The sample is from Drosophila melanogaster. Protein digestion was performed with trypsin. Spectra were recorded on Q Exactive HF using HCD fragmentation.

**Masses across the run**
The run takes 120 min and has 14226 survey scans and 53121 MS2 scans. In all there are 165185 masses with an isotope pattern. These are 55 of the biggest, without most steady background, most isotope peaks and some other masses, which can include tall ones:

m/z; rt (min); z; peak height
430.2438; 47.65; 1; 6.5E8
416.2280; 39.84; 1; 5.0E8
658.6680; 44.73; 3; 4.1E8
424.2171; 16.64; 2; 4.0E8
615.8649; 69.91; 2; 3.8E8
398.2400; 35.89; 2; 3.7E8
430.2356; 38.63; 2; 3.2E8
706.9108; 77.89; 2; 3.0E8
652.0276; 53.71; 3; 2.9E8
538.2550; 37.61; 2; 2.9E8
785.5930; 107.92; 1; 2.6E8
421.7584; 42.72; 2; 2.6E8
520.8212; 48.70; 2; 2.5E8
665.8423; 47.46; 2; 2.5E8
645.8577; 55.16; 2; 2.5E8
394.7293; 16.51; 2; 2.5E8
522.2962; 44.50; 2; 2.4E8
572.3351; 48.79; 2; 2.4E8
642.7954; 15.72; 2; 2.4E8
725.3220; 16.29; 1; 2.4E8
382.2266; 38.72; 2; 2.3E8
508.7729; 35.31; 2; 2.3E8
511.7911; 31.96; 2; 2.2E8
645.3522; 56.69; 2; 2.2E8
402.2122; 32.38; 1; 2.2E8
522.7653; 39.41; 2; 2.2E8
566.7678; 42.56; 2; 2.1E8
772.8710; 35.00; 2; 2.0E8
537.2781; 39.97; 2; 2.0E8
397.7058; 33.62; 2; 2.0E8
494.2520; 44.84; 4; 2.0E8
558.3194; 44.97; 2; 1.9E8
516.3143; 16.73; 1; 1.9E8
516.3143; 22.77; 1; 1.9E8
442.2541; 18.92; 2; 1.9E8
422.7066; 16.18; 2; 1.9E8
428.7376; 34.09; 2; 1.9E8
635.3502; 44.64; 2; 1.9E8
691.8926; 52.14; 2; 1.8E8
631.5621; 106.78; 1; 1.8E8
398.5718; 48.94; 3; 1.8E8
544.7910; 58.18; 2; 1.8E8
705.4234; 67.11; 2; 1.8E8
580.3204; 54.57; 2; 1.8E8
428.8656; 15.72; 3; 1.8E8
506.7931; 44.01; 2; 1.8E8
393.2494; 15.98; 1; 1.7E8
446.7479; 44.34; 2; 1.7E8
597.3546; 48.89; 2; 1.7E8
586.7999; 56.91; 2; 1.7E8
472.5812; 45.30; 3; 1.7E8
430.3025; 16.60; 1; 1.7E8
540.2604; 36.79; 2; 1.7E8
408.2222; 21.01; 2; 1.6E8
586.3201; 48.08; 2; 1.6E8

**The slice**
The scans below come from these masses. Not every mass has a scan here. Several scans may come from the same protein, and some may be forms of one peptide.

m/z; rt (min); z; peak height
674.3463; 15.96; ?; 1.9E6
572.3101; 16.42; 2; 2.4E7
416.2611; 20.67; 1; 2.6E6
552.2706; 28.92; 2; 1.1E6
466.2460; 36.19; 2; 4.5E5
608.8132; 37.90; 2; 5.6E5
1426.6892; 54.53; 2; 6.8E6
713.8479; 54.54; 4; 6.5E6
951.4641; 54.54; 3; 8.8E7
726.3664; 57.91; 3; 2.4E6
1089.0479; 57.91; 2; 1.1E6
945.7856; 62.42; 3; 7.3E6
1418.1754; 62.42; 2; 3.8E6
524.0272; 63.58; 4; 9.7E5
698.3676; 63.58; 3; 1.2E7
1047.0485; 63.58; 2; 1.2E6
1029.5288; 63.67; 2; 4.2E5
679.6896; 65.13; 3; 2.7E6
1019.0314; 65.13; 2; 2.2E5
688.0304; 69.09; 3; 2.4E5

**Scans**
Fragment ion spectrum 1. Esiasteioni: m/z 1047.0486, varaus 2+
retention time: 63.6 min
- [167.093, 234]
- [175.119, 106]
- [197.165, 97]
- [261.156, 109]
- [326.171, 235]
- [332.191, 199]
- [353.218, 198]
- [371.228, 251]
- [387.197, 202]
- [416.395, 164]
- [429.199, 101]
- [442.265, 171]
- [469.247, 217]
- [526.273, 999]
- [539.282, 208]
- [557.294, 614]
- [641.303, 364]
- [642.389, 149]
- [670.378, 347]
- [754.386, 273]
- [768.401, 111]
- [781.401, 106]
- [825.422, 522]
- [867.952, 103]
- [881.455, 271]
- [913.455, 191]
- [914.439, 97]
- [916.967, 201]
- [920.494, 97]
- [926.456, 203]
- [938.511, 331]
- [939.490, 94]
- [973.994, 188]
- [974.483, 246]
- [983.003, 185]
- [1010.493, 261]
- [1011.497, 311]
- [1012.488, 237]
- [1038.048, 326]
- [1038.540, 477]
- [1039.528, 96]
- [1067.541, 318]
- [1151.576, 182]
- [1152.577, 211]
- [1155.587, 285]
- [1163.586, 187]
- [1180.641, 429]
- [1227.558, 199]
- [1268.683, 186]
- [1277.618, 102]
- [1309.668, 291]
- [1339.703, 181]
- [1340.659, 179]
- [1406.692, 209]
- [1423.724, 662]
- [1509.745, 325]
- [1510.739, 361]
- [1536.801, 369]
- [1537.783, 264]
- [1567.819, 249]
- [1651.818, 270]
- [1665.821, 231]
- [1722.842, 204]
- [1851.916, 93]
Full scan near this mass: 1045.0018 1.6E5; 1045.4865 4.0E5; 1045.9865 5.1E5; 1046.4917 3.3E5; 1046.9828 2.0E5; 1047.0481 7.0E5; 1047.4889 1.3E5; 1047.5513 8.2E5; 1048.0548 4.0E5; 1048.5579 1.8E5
Peptide: KLEADINELEIALDH[Carbamidomethyl]ANK
Match confidence: 90%
Protein: Myosin heavy chain, muscle (Mhc, P05661)
Assigned peaks: y2 at 261.16; y3 at 332.19; b3-H2O at 353.22; b3 at 371.23; internal LEAD at 429.20; b4 at 442.27; y4 at 526.27; b5-H2O at 539.28; b5 at 557.29; y5 at 641.30; b6 at 670.38; y6 at 754.39; y7 at 825.42; b15^2 at 881.46; b8 at 913.46; b16^2 at 916.97; y8-H2O at 920.49; y16^2 at 926.46; y8 at 938.51; b17^2 at 973.99; y17-NH3^2 at 974.48; y17^2 at 983.00; prec-H2O^2 at 1038.05; prec-NH3^2 at 1038.54; y9 at 1067.54; b10 at 1155.59; y10-NH3 at 1163.59; y10 at 1180.64; b11 at 1268.68; y11 at 1309.67; b12 at 1339.70; y12-NH3 at 1406.69; y12 at 1423.72; y13 at 1536.80; b14 at 1567.82; y14 at 1651.82; y15 at 1722.84; y16 at 1851.92

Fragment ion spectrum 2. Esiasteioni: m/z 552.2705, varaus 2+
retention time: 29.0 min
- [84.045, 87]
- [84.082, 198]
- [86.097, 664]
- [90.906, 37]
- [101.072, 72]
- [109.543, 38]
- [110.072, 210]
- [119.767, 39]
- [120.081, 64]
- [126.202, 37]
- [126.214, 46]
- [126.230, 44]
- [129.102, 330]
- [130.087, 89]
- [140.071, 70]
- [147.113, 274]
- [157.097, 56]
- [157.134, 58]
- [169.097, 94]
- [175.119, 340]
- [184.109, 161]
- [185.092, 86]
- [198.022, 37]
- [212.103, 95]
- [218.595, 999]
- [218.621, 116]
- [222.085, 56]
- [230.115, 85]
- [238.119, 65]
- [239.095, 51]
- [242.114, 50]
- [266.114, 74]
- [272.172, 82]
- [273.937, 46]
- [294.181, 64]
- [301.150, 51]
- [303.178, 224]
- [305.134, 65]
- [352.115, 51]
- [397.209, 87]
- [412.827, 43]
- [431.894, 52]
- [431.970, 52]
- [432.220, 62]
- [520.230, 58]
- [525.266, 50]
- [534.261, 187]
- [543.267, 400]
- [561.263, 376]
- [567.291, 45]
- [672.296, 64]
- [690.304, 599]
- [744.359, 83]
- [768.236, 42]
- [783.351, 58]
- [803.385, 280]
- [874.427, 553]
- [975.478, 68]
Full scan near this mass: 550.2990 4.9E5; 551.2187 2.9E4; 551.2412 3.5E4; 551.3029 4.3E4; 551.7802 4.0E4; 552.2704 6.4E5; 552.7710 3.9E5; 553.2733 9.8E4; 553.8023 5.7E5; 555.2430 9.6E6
Peptide: QTALEEEQR
Match confidence: 99%
Protein: Myosin heavy chain, muscle (Mhc, P05661)
Assigned peaks: imm(E-H2O) at 84.05; imm(L/I) at 86.10; a1 at 101.07; y1 at 175.12; b2-H2O at 212.10; b2 at 230.12; b3 at 301.15; y2 at 303.18; b4-NH3 at 397.21; y3 at 432.22; b5-H2O at 525.27; y4 at 561.26; y5-H2O at 672.30; y5 at 690.30; b7-H2O at 783.35; y6 at 803.39; y7 at 874.43; y8 at 975.48

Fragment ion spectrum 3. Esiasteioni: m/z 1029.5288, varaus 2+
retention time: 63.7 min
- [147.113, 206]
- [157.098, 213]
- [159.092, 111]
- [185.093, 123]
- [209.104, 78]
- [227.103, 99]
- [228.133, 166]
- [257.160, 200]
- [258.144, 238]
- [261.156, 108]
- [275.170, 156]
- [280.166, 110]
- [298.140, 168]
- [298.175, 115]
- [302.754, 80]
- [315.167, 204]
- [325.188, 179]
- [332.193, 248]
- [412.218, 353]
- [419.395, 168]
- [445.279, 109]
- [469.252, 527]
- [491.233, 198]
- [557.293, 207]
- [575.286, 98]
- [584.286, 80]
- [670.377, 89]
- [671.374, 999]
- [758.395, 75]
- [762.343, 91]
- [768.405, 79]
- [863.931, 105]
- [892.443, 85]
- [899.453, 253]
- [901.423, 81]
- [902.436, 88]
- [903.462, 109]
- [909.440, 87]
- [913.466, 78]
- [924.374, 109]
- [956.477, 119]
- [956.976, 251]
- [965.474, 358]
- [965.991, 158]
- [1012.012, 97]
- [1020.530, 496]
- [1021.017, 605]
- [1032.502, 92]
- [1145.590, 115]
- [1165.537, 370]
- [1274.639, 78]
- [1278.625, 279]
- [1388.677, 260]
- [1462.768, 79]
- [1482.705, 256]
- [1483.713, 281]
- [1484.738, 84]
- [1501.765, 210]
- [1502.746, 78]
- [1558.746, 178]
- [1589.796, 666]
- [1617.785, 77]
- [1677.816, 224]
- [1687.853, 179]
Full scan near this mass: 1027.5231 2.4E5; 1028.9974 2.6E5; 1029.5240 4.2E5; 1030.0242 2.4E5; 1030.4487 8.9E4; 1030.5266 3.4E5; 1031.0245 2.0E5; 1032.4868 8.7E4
Compared with scan 1, this peptide measures about 35.04 Da lighter. Recurring here: that scan's b5, b6, b8, y2 and y3. Moved by the same mass, divided by the ion's charge: that scan's b15^2 to 863.93, b16^2 to 899.45, b17^2 to 956.48, y9 to 1032.50, y10 to 1145.59.
Peptide: KLEADINELEIALDHANK, carrying a sodium ion in place of a proton (+21.982 Da) at an undetermined site
Match confidence: 90%
Protein: Myosin heavy chain, muscle (Mhc, P05661)
Assigned peaks: y1 at 147.11; internal HA at 209.10; internal IN at 228.13; y2 at 261.16; y3-NH3 at 315.17; y3 at 332.19; y4 at 469.25; b5 at 557.29; y5 at 584.29; b6 at 670.38; y7 at 768.41; b15^2 at 863.93; b16^2 at 899.45; b8 at 913.47; b17^2 at 956.48; y17-NH3^2 at 956.98; y17^2 at 965.47; prec-H2O^2 at 1020.53; prec-NH3^2 at 1021.02; y9 at 1032.50; y10 at 1145.59; y11 at 1274.64; y12 at 1388.68; y13-NH3 at 1484.74; y13 at 1501.77; b14 at 1589.80

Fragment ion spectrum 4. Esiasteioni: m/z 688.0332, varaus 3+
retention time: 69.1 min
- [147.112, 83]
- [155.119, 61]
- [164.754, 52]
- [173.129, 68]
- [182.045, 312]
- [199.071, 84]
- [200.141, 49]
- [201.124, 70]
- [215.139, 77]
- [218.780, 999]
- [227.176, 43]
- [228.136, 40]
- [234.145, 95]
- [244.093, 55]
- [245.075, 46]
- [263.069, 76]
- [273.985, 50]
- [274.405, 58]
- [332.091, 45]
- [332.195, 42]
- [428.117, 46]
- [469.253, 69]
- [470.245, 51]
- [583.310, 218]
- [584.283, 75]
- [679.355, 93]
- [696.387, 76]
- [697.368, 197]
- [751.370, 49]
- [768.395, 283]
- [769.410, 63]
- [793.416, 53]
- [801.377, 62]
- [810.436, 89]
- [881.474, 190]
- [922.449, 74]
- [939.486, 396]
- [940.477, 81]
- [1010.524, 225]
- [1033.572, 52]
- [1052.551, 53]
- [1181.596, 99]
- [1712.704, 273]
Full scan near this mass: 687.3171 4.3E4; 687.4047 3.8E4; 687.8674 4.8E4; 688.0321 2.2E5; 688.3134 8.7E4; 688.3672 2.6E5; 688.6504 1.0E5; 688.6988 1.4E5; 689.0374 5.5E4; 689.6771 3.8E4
Relative to scan 3, the neutral mass is about 4.03 Da heavier. Recurring here: that scan's y1, y3, y4, y5 and y7.
Peptide: [Delta:H(2)C(2)]-KLEADINELEIALDHANK
Match confidence: 90%
Protein: Myosin heavy chain, muscle (Mhc, P05661)
Assigned peaks: y1 at 147.11; b1 at 155.12; internal IN-CO at 200.14; internal IN at 228.14; internal NE at 244.09; y3 at 332.20; y4 at 469.25; b8^2 at 470.25; b5 at 583.31; y5 at 584.28; b6-NH3 at 679.36; b6 at 696.39; y6 at 697.37; y7-NH3 at 751.37; y7 at 768.40; b7-NH3 at 793.42; b7 at 810.44; y8 at 881.47; b8-NH3 at 922.45; b8 at 939.49; y9 at 1010.52; b9 at 1052.55; b10 at 1181.60

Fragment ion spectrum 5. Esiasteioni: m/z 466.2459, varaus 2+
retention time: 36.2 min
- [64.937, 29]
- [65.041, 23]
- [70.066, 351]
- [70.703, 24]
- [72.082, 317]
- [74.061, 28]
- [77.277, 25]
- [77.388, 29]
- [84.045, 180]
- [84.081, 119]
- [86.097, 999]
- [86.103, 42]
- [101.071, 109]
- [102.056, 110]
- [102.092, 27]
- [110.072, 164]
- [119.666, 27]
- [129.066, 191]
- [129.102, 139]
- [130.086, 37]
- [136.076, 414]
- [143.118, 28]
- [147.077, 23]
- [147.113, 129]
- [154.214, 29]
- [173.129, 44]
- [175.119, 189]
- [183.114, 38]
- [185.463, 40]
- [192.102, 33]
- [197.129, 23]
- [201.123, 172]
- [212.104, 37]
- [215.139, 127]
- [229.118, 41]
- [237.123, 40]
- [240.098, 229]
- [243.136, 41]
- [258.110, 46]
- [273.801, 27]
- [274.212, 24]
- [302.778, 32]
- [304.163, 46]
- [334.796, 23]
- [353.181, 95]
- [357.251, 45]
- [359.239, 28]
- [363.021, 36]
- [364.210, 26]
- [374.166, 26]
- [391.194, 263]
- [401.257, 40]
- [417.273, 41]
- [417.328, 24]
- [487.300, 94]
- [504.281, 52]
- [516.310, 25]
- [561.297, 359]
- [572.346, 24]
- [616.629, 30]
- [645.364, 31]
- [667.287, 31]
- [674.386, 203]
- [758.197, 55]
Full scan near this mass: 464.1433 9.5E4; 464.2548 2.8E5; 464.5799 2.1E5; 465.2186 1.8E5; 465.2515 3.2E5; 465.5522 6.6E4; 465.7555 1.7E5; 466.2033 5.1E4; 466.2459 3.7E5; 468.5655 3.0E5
Peptide: EQLGISER
Match confidence: 99%
Protein: Myosin heavy chain, muscle (Mhc, P05661)
Assigned peaks: imm(E-H2O) at 84.05; imm(L/I) at 86.10; imm(Q) at 101.07; a1 at 102.06; internal IS-CO at 173.13; y1 at 175.12; internal IS-H2O at 183.11; internal IS at 201.12; b2-H2O at 240.10; b2 at 258.11; y2 at 304.16; b3-H2O at 353.18; y3-NH3 at 374.17; y3 at 391.19; y4 at 504.28; y5 at 561.30; y6 at 674.39

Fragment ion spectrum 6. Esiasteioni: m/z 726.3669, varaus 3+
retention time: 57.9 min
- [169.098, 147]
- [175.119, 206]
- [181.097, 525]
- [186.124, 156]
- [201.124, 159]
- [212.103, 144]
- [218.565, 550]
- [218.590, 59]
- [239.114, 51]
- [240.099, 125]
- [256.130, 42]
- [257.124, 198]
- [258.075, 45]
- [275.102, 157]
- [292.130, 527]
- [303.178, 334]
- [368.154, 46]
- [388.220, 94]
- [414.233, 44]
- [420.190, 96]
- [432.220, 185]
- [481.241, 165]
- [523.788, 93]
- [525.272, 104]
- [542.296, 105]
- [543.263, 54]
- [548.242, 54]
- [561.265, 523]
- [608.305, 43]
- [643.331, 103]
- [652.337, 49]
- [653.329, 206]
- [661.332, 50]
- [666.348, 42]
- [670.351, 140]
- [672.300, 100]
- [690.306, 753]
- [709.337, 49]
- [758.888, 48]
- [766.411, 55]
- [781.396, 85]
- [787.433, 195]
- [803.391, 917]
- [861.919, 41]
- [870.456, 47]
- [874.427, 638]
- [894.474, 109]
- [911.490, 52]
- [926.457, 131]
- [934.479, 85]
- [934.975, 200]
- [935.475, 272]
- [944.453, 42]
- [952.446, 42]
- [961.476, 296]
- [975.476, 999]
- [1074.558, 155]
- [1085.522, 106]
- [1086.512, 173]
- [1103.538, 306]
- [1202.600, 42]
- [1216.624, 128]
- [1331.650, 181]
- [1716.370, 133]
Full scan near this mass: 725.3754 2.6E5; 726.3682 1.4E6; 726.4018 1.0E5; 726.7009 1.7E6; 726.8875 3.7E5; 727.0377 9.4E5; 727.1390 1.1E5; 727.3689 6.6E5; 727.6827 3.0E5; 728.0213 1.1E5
Against scan 2, the neutral mass is about 1073.55 Da heavier. Recurring here: scan 2's y1, y2, y3, y4, y5, y6, y7 and y8.
Peptide: YQQQLK[Carbamidomethyl]DIQTALEEEQR
Match confidence: 90%
Protein: Myosin heavy chain, muscle (Mhc, P05661)
Assigned peaks: y1 at 175.12; internal QQ at 257.12; b2-NH3 at 275.10; b2 at 292.13; y2 at 303.18; internal LK[Carbamidomethyl]D at 414.23; b3 at 420.19; y3 at 432.22; b7^2 at 481.24; internal QLK[Carbamidomethyl]D at 542.30; b4 at 548.24; y4 at 561.27; b10^2 at 652.34; b5 at 661.33; y5-H2O at 672.30; y5 at 690.31; y12^2 at 758.89; y6 at 803.39; y14-H2O^2 at 870.46; y7 at 874.43; y15-H2O^2 at 934.48; y15-NH3^2 at 934.98; y15-NH3^2 iso1 at 935.48; b7-NH3 at 944.45; b7 at 961.48; y8 at 975.48; b8 at 1074.56; y9-H2O at 1085.52; y9-NH3 at 1086.51; y9 at 1103.54; y10 at 1216.62; y11 at 1331.65

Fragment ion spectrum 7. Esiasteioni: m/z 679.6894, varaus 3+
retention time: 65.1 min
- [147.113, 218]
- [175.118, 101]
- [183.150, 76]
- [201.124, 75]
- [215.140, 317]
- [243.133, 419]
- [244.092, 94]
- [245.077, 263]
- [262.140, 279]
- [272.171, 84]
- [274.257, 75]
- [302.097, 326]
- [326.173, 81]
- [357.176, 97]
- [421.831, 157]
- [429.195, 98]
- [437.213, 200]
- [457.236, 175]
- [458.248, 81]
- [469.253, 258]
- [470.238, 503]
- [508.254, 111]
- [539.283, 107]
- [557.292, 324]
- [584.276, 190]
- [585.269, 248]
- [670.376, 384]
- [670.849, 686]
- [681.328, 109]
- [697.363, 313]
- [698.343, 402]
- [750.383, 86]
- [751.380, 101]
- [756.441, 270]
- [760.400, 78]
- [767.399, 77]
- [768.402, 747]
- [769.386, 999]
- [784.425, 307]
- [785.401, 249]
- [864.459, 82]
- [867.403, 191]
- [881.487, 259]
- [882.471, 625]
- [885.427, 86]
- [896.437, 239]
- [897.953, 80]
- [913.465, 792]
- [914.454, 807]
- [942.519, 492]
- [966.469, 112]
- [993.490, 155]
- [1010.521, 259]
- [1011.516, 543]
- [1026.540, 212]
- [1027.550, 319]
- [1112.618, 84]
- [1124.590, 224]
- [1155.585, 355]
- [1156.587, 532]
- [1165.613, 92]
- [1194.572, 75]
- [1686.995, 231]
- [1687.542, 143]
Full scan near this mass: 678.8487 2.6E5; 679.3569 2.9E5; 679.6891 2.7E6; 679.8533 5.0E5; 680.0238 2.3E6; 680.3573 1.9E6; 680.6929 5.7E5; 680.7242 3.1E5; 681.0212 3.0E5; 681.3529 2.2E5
Against scan 1, the neutral mass is about 56.04 Da lighter. Shared peaks include that scan's b5, b6, b8 and b10. Shifted by that mass: scan 1's y4 to 470.24, y5 to 585.27, y6 to 698.34, y7 to 769.39, y8 to 882.47.
Peptide: KLEADINELEIALDHAN[Deamidated]K
Match confidence: 95%
Protein: Myosin heavy chain, muscle (Mhc, P05661)
Assigned peaks: y1 at 147.11; internal LE-CO at 215.14; internal LE at 243.13; internal NE at 244.09; y2 at 262.14; internal INE at 357.18; internal LEAD at 429.20; internal ALDH at 437.21; b8^2 at 457.24; y4 at 470.24; b5-H2O at 539.28; b5 at 557.29; y5 at 585.27; b6 at 670.38; y6-NH3 at 681.33; y6 at 698.34; y7-H2O at 751.38; b7-NH3 at 767.40; y7 at 769.39; b7 at 784.43; y8-H2O at 864.46; y8 at 882.47; b8-NH3 at 896.44; b8 at 913.47; y9-H2O at 993.49; y9 at 1011.52; b9 at 1026.54; y10 at 1124.59; b10 at 1155.59

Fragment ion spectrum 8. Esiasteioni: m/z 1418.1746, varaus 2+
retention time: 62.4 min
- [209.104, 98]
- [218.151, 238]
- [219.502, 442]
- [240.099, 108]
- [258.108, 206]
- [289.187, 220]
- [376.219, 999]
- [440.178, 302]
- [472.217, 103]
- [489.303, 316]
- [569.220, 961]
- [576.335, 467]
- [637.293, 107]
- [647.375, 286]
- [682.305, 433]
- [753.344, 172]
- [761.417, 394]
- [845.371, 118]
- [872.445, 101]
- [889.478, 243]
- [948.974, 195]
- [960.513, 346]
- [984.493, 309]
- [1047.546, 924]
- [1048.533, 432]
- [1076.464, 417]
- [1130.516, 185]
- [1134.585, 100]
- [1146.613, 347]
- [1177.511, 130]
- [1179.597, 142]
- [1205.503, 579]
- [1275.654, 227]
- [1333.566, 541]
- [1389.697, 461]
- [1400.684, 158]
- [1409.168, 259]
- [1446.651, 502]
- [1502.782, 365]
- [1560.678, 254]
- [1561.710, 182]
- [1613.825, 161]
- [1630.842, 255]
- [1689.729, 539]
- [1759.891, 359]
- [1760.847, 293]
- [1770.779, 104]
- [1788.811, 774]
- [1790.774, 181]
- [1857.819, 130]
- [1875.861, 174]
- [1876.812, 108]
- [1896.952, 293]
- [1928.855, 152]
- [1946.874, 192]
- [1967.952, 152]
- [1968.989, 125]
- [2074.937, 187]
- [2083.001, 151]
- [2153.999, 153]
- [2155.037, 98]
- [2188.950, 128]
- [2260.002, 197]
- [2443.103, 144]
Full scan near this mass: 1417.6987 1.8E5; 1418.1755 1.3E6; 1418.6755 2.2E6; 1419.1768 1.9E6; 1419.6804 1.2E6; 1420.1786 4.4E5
Peptide: [Gln->pyro-Glu]-QAEQELADAHEQLNEVSAQNASISAAK
Match confidence: 99%
Protein: Myosin heavy chain, muscle (Mhc, P05661)
Assigned peaks: internal AH at 209.10; y2 at 218.15; internal EQ-H2O at 240.10; internal EQ at 258.11; y3 at 289.19; y4 at 376.22; b4 at 440.18; y5 at 489.30; b5 at 569.22; y6 at 576.34; y7 at 647.38; b6 at 682.31; b7 at 753.34; y8 at 761.42; b15^2 at 845.37; y9-NH3 at 872.45; y9 at 889.48; y18^2 at 948.97; y10 at 960.51; y19^2 at 984.49; y11 at 1047.55; b10 at 1076.46; b21^2 at 1130.52; y12 at 1146.61; a11 at 1177.51; b11 at 1205.50; y13 at 1275.65; b12 at 1333.57; y14 at 1389.70; prec-H2O^2 at 1409.17; b13 at 1446.65; y15 at 1502.78; b14 at 1560.68; y16-NH3 at 1613.83; y16 at 1630.84; b15 at 1689.73; y17 at 1759.89; b16-H2O at 1770.78; b16 at 1788.81; b17-H2O at 1857.82; y18 at 1896.95; b18-H2O at 1928.86; b18 at 1946.87; b19 at 2074.94; y20 at 2083.00; b20 at 2188.95; b21 at 2260.00; b23-NH3 at 2443.10

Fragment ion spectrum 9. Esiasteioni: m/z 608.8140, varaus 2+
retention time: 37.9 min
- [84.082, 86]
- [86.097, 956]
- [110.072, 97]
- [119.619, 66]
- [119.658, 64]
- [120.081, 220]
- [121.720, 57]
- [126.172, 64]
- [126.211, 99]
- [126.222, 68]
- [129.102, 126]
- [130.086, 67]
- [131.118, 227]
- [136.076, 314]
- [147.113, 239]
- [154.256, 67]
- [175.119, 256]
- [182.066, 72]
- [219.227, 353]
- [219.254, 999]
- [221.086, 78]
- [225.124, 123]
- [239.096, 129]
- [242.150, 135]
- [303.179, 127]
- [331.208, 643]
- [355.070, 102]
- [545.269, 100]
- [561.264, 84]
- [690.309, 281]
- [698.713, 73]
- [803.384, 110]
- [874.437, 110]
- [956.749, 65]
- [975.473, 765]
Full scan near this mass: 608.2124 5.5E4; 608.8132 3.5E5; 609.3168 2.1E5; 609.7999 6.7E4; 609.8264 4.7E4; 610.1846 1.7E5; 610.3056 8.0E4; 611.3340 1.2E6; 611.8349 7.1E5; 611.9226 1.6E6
Against scan 2, this peptide measures about 113.09 Da heavier. Recurring here: scan 2's y1, y2, y4, y5, y6, y7 and y8.
Peptide: IQTALEEEQR
Match confidence: 99%
Protein: Myosin heavy chain, muscle (Mhc, P05661)
Assigned peaks: imm(L/I) at 86.10; y1 at 175.12; b2-NH3 at 225.12; b2 at 242.15; y2 at 303.18; y4 at 561.26; y5 at 690.31; y6 at 803.38; y7 at 874.44; y8 at 975.47

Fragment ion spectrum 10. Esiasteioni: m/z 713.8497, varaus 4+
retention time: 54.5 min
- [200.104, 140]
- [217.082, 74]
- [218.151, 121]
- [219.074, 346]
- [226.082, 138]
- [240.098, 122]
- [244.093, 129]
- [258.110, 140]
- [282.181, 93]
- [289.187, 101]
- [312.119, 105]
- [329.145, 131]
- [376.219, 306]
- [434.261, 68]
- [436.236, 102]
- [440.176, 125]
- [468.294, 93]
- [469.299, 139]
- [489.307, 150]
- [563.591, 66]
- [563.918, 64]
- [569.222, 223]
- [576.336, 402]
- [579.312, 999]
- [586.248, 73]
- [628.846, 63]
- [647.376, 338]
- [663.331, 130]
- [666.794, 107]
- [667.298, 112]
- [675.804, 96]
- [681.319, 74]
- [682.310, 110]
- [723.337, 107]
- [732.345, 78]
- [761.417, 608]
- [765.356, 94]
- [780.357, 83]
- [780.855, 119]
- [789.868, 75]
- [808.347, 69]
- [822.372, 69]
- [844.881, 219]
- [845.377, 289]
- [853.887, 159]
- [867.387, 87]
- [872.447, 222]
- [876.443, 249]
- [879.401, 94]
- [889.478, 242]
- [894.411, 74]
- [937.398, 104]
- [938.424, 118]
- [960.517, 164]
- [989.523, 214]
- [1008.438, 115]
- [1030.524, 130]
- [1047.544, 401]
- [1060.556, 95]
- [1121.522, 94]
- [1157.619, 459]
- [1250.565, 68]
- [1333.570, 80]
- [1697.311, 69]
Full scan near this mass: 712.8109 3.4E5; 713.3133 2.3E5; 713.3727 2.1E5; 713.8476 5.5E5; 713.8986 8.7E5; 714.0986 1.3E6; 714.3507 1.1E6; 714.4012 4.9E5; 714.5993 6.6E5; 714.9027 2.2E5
Relative to scan 8, this peptide measures about 17.04 Da heavier. Shared peaks include that scan's y4, y5, y6, y7, y8, y9, y10 and y11. Shifted by that mass, divided by the ion's charge: scan 8's b5 to 586.25, b15^2 to 853.89.
Peptide: QAEQELADAHEQLNEVSAQNASISAAK
Match confidence: 99%
Protein: Myosin heavy chain, muscle (Mhc, P05661)
Assigned peaks: b2 at 200.10; y2 at 218.15; internal NE-H2O at 226.08; internal EQ-H2O at 240.10; internal NE at 244.09; internal EQ at 258.11; y3 at 289.19; b3-NH3 at 312.12; b3 at 329.15; y4 at 376.22; y9-H2O^2 at 436.24; b4-NH3 at 440.18; y5 at 489.31; b5-NH3 at 569.22; y6 at 576.34; b5 at 586.25; y7 at 647.38; b12-H2O^2 at 666.79; b12-H2O^2 iso1 at 667.30; b12^2 at 675.80; b6-H2O at 681.32; b6-NH3 at 682.31; b13-H2O^2 at 723.34; b13^2 at 732.35; y8 at 761.42; b14-H2O^2 at 780.36; b14-NH3^2 at 780.86; b15-H2O^2 at 844.88; b15-NH3^2 at 845.38; b15^2 at 853.89; b8-H2O at 867.39; y9-NH3 at 872.45; y9 at 889.48; b16-H2O^2 at 894.41; b9-H2O at 938.42; y10 at 960.52; y11-NH3 at 1030.52; y11 at 1047.54; b12-NH3 at 1333.57

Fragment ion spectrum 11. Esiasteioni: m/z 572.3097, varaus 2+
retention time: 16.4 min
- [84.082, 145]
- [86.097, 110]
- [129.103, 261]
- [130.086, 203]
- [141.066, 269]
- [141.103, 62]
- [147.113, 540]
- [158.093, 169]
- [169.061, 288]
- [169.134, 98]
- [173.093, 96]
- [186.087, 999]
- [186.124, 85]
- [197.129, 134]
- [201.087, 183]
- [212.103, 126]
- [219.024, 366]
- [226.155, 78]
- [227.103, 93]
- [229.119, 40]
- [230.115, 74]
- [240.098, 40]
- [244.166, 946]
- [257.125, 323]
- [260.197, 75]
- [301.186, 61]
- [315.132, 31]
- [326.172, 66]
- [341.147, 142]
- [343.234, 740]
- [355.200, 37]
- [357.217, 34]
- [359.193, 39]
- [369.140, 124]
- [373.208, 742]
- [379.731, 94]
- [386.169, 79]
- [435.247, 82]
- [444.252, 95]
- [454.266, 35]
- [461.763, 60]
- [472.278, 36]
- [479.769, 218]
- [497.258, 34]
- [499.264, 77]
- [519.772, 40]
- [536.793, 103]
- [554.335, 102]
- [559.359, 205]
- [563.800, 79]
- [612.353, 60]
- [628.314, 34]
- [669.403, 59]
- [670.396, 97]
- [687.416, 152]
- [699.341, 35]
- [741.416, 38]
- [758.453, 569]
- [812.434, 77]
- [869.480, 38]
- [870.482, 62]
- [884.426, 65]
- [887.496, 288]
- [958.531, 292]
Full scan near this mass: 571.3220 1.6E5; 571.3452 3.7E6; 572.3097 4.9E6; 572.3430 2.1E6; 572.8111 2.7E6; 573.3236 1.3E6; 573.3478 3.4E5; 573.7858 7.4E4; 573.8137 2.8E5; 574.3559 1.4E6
Peptide: ANAEAQK[Carbamidomethyl]NIK
Match confidence: 75%
Protein: Myosin heavy chain, muscle (Mhc, P05661), if the peptide is right
Assigned peaks: imm(K-NH3) at 84.08; imm(L/I) at 86.10; y1-H2O at 129.10; y1-NH3 at 130.09; y1 at 147.11; a2 at 158.09; b2-NH3 at 169.06; internal AE-CO at 173.09; b2 at 186.09; internal AE at 201.09; b3-NH3 at 240.10; b3 at 257.13; y2 at 260.20; internal NAE at 315.13; y3-NH3 at 357.22; b4-NH3 at 369.14; y6^2 at 379.73; b4 at 386.17; y7-H2O^2 at 435.25; y7^2 at 444.25; y8^2 at 479.77; b9^2 at 499.26; y9^2 at 536.79; y4 at 559.36; prec-NH3^2 at 563.80; y5-NH3 at 670.40; y5 at 687.42; y6 at 758.45; y7-H2O at 869.48; b8 at 884.43; y7 at 887.50; y8 at 958.53

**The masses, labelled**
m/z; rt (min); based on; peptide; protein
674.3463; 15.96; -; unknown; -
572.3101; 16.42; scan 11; ANAEAQK[Carbamidomethyl]NIK (uncertain); Mhc, if the peptide is right
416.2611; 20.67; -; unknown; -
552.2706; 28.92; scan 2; QTALEEEQR; Mhc
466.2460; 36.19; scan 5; EQLGISER; Mhc
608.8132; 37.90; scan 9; IQTALEEEQR; Mhc
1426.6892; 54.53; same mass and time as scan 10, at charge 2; QAEQELADAHEQLNEVSAQNASISAAK; Mhc
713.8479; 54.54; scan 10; QAEQELADAHEQLNEVSAQNASISAAK; Mhc
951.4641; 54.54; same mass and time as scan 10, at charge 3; QAEQELADAHEQLNEVSAQNASISAAK; Mhc
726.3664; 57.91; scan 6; YQQQLK[Carbamidomethyl]DIQTALEEEQR; Mhc
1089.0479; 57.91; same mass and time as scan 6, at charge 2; YQQQLK[Carbamidomethyl]DIQTALEEEQR; Mhc
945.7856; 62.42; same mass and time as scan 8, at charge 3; [Gln->pyro-Glu]-QAEQELADAHEQLNEVSAQNASISAAK; Mhc
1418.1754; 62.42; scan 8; [Gln->pyro-Glu]-QAEQELADAHEQLNEVSAQNASISAAK; Mhc
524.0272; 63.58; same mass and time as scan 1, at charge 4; KLEADINELEIALDH[Carbamidomethyl]ANK; Mhc
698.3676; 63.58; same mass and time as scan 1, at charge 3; KLEADINELEIALDH[Carbamidomethyl]ANK; Mhc
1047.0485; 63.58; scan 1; KLEADINELEIALDH[Carbamidomethyl]ANK; Mhc
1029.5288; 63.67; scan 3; KLEADINELEIALDHANK with a sodium ion in place of a proton (+21.982 Da); the site is not settled; Mhc
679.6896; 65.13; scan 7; KLEADINELEIALDHAN[Deamidated]K; Mhc
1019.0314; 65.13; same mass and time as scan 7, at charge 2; KLEADINELEIALDHAN[Deamidated]K; Mhc
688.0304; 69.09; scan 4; [Delta:H(2)C(2)]-KLEADINELEIALDHANK; Mhc

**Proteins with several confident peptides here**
- Scans 1, 2, 3, 4, 5, 6, 7, 8, 9 and 10: 6 peptides of Myosin heavy chain, muscle (Mhc, P05661). These scans cover residues 1616-1633, 1645-1661, 1668-1675 and 1700-1726 of its 1962 residues. Scan 11 may belong here too.